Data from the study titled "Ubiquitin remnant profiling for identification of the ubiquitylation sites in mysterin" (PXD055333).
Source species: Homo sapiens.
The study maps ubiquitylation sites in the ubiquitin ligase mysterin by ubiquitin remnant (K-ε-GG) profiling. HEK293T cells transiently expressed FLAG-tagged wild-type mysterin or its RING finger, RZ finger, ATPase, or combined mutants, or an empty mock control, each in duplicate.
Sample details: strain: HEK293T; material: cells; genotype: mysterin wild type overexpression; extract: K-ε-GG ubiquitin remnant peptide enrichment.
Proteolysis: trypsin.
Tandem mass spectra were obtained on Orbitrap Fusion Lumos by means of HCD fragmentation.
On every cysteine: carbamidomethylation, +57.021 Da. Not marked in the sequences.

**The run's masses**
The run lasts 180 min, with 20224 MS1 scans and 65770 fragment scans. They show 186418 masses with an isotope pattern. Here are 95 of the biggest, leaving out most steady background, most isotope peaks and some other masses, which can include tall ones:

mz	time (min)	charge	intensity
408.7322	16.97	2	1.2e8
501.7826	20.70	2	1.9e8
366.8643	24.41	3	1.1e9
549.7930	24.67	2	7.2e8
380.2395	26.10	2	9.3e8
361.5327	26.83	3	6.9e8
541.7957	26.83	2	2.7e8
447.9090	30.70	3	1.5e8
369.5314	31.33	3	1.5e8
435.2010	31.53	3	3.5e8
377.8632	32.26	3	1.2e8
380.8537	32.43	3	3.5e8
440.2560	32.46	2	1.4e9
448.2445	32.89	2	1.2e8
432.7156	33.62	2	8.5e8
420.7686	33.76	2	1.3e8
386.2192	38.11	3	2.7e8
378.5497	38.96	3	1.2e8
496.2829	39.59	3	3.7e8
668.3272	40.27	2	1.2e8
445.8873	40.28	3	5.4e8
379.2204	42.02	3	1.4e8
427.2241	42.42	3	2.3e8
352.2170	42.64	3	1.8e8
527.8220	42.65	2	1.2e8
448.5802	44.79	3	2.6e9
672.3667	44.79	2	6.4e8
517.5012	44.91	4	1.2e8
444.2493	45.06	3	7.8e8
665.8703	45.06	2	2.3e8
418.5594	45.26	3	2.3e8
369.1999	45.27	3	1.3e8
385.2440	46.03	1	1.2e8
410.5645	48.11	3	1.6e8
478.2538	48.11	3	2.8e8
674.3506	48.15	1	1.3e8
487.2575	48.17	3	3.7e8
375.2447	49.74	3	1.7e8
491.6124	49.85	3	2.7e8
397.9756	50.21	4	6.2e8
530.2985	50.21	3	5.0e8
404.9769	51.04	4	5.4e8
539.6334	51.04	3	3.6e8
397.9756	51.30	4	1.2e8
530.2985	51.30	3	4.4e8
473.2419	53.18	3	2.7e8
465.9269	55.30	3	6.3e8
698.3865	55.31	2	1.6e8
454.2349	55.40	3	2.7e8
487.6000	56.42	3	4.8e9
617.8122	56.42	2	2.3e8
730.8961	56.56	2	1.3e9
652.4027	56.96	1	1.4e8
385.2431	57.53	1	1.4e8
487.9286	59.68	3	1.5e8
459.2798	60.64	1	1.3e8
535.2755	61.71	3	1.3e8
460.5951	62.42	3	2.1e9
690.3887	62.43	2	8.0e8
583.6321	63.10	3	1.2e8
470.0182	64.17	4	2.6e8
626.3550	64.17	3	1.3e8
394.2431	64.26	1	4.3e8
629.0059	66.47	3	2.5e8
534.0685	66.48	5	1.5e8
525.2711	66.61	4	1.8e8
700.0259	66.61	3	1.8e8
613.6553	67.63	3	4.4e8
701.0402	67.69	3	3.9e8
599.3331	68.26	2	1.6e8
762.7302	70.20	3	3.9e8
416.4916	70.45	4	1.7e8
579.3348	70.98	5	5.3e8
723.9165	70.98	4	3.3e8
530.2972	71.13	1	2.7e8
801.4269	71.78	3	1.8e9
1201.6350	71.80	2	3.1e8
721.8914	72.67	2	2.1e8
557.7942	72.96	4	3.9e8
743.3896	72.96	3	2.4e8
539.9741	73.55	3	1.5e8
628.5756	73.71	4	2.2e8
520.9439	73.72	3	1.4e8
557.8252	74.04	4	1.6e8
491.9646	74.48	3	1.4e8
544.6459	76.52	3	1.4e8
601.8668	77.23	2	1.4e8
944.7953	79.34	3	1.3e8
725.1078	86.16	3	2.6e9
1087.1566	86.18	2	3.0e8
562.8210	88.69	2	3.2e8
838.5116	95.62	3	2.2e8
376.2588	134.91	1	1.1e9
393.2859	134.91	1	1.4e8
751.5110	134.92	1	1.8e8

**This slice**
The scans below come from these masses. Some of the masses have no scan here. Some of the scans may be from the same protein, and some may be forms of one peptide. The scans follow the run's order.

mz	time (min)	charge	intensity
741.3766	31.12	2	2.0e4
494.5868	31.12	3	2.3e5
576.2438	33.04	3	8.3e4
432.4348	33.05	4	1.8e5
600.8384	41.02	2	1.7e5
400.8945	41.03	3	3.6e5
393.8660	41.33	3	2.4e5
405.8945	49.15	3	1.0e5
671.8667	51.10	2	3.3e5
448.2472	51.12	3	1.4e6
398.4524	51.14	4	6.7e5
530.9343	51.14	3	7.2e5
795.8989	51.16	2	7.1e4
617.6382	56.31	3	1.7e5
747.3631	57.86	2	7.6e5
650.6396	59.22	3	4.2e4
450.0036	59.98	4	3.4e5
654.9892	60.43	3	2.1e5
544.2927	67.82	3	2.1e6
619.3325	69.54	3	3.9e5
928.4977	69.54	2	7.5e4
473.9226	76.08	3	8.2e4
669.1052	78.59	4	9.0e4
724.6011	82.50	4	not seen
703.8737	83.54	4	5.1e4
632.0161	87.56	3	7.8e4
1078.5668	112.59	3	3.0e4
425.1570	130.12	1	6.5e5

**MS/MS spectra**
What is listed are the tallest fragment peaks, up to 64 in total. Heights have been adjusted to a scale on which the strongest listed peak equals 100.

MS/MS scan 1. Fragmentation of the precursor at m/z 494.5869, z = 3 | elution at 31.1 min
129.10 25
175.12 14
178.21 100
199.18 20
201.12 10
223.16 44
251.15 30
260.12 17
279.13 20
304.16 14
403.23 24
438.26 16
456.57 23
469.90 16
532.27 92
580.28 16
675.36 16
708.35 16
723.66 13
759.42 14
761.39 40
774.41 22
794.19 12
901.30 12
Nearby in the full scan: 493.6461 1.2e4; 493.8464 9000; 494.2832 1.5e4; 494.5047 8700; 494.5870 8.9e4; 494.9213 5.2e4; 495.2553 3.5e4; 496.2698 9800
Interpreted peaks: y1 +R 175.12, y2 +E 304.16, y3 +V 403.23, y4 +E 532.27, y5 +K[GG] 774.41, b2 +HI 251.15, b6 580.28, b7 +Q 708.35, a2 223.16
Interpretation: HIASGNQK[GG]EVER, 0.99
Protein: Ankyrin repeat domain-containing protein 27 (ANKRD27, Q96NW4)

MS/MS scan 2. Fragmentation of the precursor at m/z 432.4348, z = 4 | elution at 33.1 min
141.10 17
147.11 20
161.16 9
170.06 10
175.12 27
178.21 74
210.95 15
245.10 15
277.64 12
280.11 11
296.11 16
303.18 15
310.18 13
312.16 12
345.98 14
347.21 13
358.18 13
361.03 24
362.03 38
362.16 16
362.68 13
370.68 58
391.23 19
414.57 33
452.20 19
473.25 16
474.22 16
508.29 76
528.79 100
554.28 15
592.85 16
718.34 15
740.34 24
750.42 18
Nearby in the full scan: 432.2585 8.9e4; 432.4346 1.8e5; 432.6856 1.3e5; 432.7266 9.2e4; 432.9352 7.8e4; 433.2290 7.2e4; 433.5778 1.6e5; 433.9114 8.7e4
Interpreted peaks: y1 +R 175.12, y2 +Q 303.18, y4 +NH 554.28, y4²⁺ 277.64, y6 +GE 740.34, y6²⁺ 370.68, y7²⁺ +Y 452.20, y6-NH3²⁺ 362.16, a2 280.11
Interpretation: CFK[GG]NCYGENHQR, 0.90
Protein: NEDD8 ultimate buster 1 (NUB1, Q9Y5A7)

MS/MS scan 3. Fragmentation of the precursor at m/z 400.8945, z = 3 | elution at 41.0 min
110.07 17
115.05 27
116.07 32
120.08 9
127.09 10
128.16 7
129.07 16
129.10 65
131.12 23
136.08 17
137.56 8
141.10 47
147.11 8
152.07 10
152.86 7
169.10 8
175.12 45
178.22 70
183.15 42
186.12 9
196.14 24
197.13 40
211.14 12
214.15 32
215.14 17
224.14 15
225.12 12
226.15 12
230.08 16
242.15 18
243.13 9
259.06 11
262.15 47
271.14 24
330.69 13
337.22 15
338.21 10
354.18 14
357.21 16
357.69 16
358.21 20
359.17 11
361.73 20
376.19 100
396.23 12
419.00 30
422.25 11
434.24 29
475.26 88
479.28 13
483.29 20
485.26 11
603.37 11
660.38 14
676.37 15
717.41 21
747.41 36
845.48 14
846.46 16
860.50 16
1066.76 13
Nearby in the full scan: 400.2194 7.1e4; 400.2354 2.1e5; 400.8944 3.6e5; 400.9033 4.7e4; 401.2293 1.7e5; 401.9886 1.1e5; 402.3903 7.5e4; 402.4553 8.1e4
Interpreted peaks: y1 +R 175.12, y2 +S 262.15, y3 +N 376.19, y4 +V 475.26, y5 +K[GG] 717.41, y6 +E 846.46, y8³⁺ +IL 358.21, b2 +QI 242.15, y3-NH3 359.17, b2-H2O 224.14, b2-NH3 225.12, b3-H2O 337.22, b3-NH3 338.21, a2 214.15
Interpretation: QILEK[GG]VNSR, 0.99
Protein: G protein-coupled receptor kinase 6 (GRK6, P43250)

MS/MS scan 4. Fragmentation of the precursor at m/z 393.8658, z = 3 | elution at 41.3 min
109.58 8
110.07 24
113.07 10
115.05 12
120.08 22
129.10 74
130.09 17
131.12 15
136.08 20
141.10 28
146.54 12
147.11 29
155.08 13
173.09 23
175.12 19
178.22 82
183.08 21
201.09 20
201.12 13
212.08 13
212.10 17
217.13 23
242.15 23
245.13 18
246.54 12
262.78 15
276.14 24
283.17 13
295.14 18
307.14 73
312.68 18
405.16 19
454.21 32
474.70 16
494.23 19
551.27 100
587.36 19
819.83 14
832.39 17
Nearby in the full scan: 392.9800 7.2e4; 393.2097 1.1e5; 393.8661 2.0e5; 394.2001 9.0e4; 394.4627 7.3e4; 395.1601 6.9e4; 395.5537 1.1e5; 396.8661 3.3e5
Interpreted peaks: y1 +K 147.11, y2 +C 307.14, y3 +F 454.21, y4 +P 551.27, y4²⁺ 276.14, b2 +EA 201.09, y1-H2O 129.10, y1-NH3 130.09, b2-H2O 183.08, a2 173.09, internal PFC 405.16, imm F 120.08
Interpretation: EASK[GG]VPFCK, 0.99
Protein: TraB domain-containing protein (TRABD, Q9H4I3)

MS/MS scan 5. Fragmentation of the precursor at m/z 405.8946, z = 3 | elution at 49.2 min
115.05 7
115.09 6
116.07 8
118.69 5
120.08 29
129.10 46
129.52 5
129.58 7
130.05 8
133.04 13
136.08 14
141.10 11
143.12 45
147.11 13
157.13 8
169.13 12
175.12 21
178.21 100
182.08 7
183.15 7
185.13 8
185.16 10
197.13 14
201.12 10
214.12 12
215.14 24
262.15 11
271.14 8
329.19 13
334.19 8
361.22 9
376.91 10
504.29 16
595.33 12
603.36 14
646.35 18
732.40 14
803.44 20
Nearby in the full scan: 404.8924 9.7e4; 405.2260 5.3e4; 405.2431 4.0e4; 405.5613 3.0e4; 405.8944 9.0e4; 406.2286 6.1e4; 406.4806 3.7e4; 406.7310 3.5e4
Interpreted peaks: y1 +R 175.12, y2 +S 262.15, y3 +K[GG] 504.29, y4 +V 603.36, y5 +E 732.40, y6 +A 803.44, a2 143.12
Interpretation: GLELAEVK[GG]SR, 0.98
Protein: Uncharacterized protein KIAA1671 (KIAA1671, Q9BY89)

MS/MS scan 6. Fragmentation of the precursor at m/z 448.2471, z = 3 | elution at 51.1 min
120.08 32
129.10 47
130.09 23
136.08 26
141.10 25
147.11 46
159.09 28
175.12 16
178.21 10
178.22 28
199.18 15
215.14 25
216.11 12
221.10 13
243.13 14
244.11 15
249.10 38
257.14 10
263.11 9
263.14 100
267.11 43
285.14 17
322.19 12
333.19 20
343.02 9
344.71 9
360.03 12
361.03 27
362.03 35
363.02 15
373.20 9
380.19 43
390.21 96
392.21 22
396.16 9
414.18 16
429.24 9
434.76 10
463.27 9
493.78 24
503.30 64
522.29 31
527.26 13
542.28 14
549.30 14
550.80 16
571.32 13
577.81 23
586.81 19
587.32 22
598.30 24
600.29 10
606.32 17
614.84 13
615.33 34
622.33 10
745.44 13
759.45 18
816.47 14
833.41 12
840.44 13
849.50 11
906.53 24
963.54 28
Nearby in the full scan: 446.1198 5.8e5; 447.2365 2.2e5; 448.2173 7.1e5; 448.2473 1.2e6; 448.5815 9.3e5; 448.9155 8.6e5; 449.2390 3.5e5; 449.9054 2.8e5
Interpreted peaks: y1 +K 147.11, y2 +W 333.19, y3 +G 390.21, y4 +I 503.30, y5 +K[GG] 745.44, y6 +A 816.47, y7 +F 963.54, y8²⁺ +H 550.80, y9²⁺ +E 615.33, b2 +IE 243.13, b3 +H 380.19, b4 +F 527.26, b5 +A 598.30, b6 +K[GG] 840.44, y1-H2O 129.10, y1-NH3 130.09, y8-NH3²⁺ 542.28, y9-H2O²⁺ 606.32, a2 215.14, internal EHF 414.18, imm F 120.08, imm W 159.09
Interpretation: IEHFAK[GG]IGWK, 0.99
Protein: Sterol carrier protein 2 (SCP2, P22307)

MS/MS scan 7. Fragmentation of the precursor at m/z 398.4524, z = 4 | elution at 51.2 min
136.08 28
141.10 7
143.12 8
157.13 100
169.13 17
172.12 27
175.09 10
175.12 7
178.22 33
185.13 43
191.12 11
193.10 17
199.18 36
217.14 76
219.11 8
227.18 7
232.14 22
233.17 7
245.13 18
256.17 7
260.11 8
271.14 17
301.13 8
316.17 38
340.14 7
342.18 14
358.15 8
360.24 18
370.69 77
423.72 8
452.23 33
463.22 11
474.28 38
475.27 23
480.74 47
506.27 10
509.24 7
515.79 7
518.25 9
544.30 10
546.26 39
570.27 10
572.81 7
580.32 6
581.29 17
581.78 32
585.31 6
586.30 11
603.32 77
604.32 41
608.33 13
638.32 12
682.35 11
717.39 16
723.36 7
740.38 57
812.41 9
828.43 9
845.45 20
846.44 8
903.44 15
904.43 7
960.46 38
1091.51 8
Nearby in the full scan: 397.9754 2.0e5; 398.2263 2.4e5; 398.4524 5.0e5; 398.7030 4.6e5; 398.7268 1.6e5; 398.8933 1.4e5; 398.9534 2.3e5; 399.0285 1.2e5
Interpreted peaks: y1 +R 175.12, y2 +G 232.14, y3 +K[GG] 474.28, y4 +E 603.32, y5 +H 740.38, y5²⁺ 370.69, y6 +Y 903.44, y6²⁺ 452.23, y7 +G 960.46, y7²⁺ 480.74, y8 +M 1091.51, y8²⁺ 546.26, y9²⁺ +A 581.78, y10²⁺ +L 638.32, b2 +AL 185.13, b3 +M 316.17, y4-H2O 585.31, y5-NH3 723.36, a2 157.13, internal LM-CO 217.14, internal LM 245.13, internal AMG 260.11, internal YH 301.13, internal GYH 358.15, internal HEK[GG] 509.24, imm Y 136.08
Interpretation: ALMLAMGYHEK[GG]GR, 0.99
Protein: NEDD8 ultimate buster 1 (NUB1, Q9Y5A7)

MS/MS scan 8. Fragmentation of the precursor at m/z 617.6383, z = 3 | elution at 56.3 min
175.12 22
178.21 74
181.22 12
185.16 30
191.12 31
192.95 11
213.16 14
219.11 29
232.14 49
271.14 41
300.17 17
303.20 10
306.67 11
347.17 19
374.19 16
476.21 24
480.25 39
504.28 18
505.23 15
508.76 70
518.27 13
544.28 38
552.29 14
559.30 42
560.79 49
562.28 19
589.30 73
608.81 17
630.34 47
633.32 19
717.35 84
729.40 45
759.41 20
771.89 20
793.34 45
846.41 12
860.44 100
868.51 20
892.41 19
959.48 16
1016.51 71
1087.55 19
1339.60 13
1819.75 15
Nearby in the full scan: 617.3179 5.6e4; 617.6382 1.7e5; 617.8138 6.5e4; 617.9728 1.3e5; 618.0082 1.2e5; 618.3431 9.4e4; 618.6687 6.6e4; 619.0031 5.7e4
Interpreted peaks: y1 +R 175.12, y4 +CQV 562.28, y5 +A 633.32, y6 +C 793.34, y7 +V 892.41, y12 1339.60, b2 +VL 213.16, b9 959.48, b9²⁺ 480.25, a2 185.16
Interpretation: VLGK[GG]GGFGEVCACQVR, 0.90
Protein: G protein-coupled receptor kinase 6 (GRK6, P43250) (or a close relative)

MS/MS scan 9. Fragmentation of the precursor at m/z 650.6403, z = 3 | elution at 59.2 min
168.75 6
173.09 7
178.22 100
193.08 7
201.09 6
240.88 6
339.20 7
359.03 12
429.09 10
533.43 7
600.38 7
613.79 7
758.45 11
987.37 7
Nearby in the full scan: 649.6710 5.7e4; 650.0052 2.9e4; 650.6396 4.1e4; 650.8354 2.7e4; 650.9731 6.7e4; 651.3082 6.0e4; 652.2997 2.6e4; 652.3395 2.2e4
Interpreted peaks: y6 600.38, y8 +AS 758.45
Interpretation: SQMK[GG]EDPDM[Oxidation]ASAVAAIR, 0.30 / SQM[Oxidation]K[GG]EDPDMASAVAAIR, 0.30
Localization is not certain.
Protein: Translation initiation factor eIF2B subunit alpha (EIF2B1, Q14232), if the peptide is right

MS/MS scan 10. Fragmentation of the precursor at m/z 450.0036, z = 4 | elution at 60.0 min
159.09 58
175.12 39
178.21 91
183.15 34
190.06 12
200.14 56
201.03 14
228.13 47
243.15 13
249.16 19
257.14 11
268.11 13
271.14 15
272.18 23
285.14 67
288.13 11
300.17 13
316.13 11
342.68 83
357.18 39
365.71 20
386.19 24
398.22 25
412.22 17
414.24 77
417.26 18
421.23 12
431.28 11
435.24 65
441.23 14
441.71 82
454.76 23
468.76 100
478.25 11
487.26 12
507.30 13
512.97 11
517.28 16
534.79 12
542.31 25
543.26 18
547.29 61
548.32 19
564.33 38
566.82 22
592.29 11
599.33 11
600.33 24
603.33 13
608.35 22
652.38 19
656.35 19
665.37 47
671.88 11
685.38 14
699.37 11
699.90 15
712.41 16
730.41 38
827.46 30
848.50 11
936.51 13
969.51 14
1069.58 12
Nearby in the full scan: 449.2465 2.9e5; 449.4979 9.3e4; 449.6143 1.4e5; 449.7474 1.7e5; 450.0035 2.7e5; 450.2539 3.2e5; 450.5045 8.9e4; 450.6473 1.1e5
Interpreted peaks: y1 +R 175.12, y2 +K[GG] 417.26, y3 +F 564.33, y4 +T 665.37, y10²⁺ 671.88, b2 +FH 285.14, b3 +L 398.22, b7²⁺ 412.22, b8 +I 936.51, b8²⁺ 468.76, b9²⁺ +P 517.28, b10²⁺ +V 566.82, a2 257.14
Interpretation: FHLGDRPIPVTFK[GG]R, 0.99
Protein: TraB domain-containing protein (TRABD, Q9H4I3)

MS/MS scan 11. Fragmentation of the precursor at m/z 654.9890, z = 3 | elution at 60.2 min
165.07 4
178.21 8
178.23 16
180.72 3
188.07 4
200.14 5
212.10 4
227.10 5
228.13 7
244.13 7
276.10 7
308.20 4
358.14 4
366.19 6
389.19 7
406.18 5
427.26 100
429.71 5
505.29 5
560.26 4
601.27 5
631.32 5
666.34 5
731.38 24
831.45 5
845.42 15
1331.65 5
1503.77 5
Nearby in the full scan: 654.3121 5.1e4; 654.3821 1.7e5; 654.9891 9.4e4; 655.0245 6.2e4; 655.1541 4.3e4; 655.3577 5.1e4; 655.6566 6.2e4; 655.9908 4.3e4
Interpreted peaks: none made
Interpretation: unassigned

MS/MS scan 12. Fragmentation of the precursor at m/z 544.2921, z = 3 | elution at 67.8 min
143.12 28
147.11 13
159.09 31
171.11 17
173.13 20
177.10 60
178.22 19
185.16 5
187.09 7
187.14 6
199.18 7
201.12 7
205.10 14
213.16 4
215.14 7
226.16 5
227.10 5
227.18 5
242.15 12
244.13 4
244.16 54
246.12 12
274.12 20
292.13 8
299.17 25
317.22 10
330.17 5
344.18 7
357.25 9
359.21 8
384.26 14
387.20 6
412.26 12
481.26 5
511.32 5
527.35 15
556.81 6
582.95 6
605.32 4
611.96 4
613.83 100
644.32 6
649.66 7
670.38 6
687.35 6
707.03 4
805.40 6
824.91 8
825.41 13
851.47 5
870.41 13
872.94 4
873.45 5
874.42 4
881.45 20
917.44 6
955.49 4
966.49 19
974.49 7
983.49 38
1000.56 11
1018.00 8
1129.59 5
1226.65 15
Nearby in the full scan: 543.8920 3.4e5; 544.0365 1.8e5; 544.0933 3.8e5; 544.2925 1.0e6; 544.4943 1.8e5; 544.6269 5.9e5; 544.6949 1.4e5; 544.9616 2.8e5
Interpreted peaks: y1 +K 147.11, y2 +P 244.16, y3 +L 357.25, y7 1000.56, y8 +E 1129.59, y9 +P 1226.65, y9²⁺ 613.83, y10²⁺ +I 670.38, b2 +GF 205.10, b3 +S 292.13, y2-H2O 226.16, y6-NH3²⁺ 412.26, y9-NH3²⁺ 605.32, b2-H2O 187.09, b3-H2O 274.12, b4-H2O 387.20, a2 177.10, internal SI-CO 173.13, internal LL-CO 199.18, internal SI 201.12, internal PE 227.10, internal LL 227.18, internal CQK[GG]L 644.32, internal PECQK[GG]L 870.41
Interpretation: GFSIPECQK[GG]LLPK, 0.99
Protein: Citrate synthase, mitochondrial (CS, O75390)

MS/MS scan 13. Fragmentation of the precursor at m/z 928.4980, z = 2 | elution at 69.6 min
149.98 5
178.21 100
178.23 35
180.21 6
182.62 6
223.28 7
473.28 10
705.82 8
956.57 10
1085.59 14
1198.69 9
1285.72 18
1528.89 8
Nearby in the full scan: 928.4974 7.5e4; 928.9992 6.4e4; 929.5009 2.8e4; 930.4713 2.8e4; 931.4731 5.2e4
Interpreted peaks: y4 473.28, y8 1085.59, y9 +L 1198.69, y10 +S 1285.72
Interpretation: EAQELSLEK[GG]LQQAVR, 0.90
Protein: TraB domain-containing protein (TRABD, Q9H4I3)

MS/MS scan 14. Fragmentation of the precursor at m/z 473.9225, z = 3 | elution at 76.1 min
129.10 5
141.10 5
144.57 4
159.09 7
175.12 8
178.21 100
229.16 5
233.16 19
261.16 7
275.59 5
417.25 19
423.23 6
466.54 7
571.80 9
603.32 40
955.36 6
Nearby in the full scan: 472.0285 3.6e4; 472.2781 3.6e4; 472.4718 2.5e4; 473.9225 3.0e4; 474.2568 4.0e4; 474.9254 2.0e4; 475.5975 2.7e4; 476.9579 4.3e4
Interpreted peaks: y1 +R 175.12, y3 +LE 417.25, y4 +W 603.32, y5²⁺ +K[GG] 423.23, b2 +FL 261.16, a2 233.16, imm W 159.09
Interpretation: FLQWK[GG]WLER, 0.99
Protein: G protein-coupled receptor kinase 6 (GRK6, P43250) (or a close relative)

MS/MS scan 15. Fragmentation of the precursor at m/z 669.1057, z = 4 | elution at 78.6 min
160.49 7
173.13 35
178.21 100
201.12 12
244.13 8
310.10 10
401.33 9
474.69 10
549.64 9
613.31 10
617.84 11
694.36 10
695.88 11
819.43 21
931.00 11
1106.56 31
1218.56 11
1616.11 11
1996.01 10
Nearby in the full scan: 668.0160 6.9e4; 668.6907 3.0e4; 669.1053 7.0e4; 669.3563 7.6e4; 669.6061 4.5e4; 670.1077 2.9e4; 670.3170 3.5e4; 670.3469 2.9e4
Interpreted peaks: y9 1106.56, y10²⁺ +K 617.84, y12²⁺ +GV 695.88, y15²⁺ +K[GG]DI 931.00, b2 +SL 201.12, a2 173.13
Interpretation: SLQDLQQK[GG]DIGVKPEFSFNIPR, 0.60
Protein: Ankyrin repeat domain-containing protein 27 (ANKRD27, Q96NW4), if the peptide is right

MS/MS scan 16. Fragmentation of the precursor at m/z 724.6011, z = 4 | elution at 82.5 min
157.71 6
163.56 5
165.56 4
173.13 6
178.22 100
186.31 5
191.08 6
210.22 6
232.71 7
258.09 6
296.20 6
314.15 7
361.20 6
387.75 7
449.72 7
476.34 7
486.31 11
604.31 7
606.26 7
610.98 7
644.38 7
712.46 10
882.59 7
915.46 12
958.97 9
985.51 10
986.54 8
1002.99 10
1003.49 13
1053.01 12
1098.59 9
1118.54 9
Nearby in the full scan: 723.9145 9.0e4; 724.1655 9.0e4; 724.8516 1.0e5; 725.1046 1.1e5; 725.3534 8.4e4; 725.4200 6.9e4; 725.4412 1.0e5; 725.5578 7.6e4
Interpreted peaks: y6 604.31, y15²⁺ 915.46, y16²⁺ +S 958.97, y18²⁺ +TS 1053.01, y19²⁺ +M 1118.54, b3-H2O 314.15, a2 191.08
Interpretation: MSLLSQMTSSPTDCLFK[GG]HIASGNQK, 0.55 / MSLLSQMTSSPTDCLFKHIASGNQK[GG], 0.05
Localization is not certain.
Protein: Ankyrin repeat domain-containing protein 27 (ANKRD27, Q96NW4), if the peptide is right

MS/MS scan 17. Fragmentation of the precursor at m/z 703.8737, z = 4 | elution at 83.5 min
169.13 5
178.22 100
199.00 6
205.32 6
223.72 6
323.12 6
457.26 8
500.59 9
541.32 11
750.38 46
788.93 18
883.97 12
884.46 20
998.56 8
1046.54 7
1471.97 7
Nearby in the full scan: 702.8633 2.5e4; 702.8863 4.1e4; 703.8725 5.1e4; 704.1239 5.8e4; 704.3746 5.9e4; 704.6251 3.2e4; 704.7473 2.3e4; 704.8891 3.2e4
Interpreted peaks: y5 541.32, y9 998.56, y14²⁺ 750.38, y14³⁺ 500.59, y17²⁺ +PGI 883.97, a2 169.13
Interpretation: VPFLEFK[GG]APGIPSGMETLKDTPAPR, 0.60
Protein: Sulfotransferase 1A1 (SULT1A1, P50225), if the peptide is right

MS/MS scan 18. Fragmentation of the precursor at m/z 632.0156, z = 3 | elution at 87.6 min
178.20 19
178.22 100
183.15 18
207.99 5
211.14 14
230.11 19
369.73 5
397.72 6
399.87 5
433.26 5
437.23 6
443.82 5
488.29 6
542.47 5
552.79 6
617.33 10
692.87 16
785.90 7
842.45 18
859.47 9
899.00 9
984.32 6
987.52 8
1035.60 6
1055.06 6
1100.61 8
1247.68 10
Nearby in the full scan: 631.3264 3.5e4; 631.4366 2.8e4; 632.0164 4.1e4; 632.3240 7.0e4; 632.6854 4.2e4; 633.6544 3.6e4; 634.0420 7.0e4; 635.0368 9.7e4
Interpreted peaks: none made
Interpretation: unknown

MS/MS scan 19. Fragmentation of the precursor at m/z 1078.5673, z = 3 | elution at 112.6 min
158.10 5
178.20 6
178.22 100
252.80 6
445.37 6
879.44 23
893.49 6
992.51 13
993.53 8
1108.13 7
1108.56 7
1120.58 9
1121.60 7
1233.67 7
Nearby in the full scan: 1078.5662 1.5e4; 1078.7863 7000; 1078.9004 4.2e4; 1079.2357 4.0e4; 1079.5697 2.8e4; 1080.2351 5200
Interpreted peaks: y8 879.44, y9 +L 992.51, y10 +Q 1120.58, y11 +L 1233.67, y19²⁺ 1108.56, b18²⁺ 1121.60, y17-H2O²⁺ 993.53
Interpretation: [Gln->pyro-Glu]-QLFKELYIDPSK[GG]VDNLLQLGFTAQEAR, 0.30 / [Gln->pyro-Glu]-QLFK[GG]ELYIDPSKVDNLLQLGFTAQEAR, 0.25
Localization is not certain.
Protein: NEDD8 ultimate buster 1 (NUB1, Q9Y5A7), if the peptide is right

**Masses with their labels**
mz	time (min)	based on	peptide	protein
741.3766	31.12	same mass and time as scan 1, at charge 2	HIASGNQK[GG]EVER	ANKRD27
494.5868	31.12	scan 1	HIASGNQK[GG]EVER	ANKRD27
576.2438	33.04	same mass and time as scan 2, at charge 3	CFK[GG]NCYGENHQR	NUB1
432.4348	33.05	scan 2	CFK[GG]NCYGENHQR	NUB1
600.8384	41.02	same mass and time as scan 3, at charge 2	QILEK[GG]VNSR	GRK6
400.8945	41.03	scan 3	QILEK[GG]VNSR	GRK6
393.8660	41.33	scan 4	EASK[GG]VPFCK	TRABD
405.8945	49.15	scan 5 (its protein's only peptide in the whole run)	GLELAEVK[GG]SR	KIAA1671 (rests on one peptide)
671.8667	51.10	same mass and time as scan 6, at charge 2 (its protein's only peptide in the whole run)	IEHFAK[GG]IGWK	SCP2 (rests on one peptide)
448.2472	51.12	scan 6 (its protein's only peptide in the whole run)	IEHFAK[GG]IGWK	SCP2 (rests on one peptide)
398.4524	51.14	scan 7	ALMLAMGYHEK[GG]GR	NUB1
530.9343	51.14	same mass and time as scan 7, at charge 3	ALMLAMGYHEK[GG]GR	NUB1
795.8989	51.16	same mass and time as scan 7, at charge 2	ALMLAMGYHEK[GG]GR	NUB1
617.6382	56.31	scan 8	VLGK[GG]GGFGEVCACQVR	GRK6 (or a close relative)
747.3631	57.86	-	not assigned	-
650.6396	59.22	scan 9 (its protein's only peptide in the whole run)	SQMK[GG]EDPDM[Oxidation]ASAVAAIR (only a guess)	EIF2B1, if the peptide is right (rests on one peptide)
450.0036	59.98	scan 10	FHLGDRPIPVTFK[GG]R	TRABD
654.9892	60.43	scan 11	not assigned	-
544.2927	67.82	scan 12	GFSIPECQK[GG]LLPK	CS
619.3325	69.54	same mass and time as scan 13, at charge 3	EAQELSLEK[GG]LQQAVR	TRABD
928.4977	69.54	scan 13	EAQELSLEK[GG]LQQAVR	TRABD
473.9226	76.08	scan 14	FLQWK[GG]WLER	GRK6 (or a close relative)
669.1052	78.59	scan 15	SLQDLQQK[GG]DIGVKPEFSFNIPR (uncertain)	ANKRD27, if the peptide is right
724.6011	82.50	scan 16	MSLLSQMTSSPTDCLFK[GG]HIASGNQK (uncertain)	ANKRD27, if the peptide is right
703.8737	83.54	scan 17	VPFLEFK[GG]APGIPSGMETLKDTPAPR (uncertain)	SULT1A1, if the peptide is right
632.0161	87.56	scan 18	not assigned	-
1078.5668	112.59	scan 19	[Gln->pyro-Glu]-QLFKELYIDPSK[GG]VDNLLQLGFTAQEAR (only a guess)	NUB1, if the peptide is right
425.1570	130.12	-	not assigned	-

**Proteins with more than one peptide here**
- Scans 2 and 7: 2 peptides of NEDD8 ultimate buster 1 (NUB1, Q9Y5A7). These scans cover residues 232-244 and 313-324 of its 615 residues. Scan 19 may belong here too.
- Scans 3, 8 and 14: 3 peptides of G protein-coupled receptor kinase 6 (GRK6, P43250). These scans cover residues 170-178, 191-206 and 236-244 of its 576 residues. 2 of the peptides could also come from a close relative.
- Scans 4, 10 and 13: 3 peptides of TraB domain-containing protein (TRABD, Q9H4I3). These scans cover residues 125-139 and 177-199 of its 376 residues.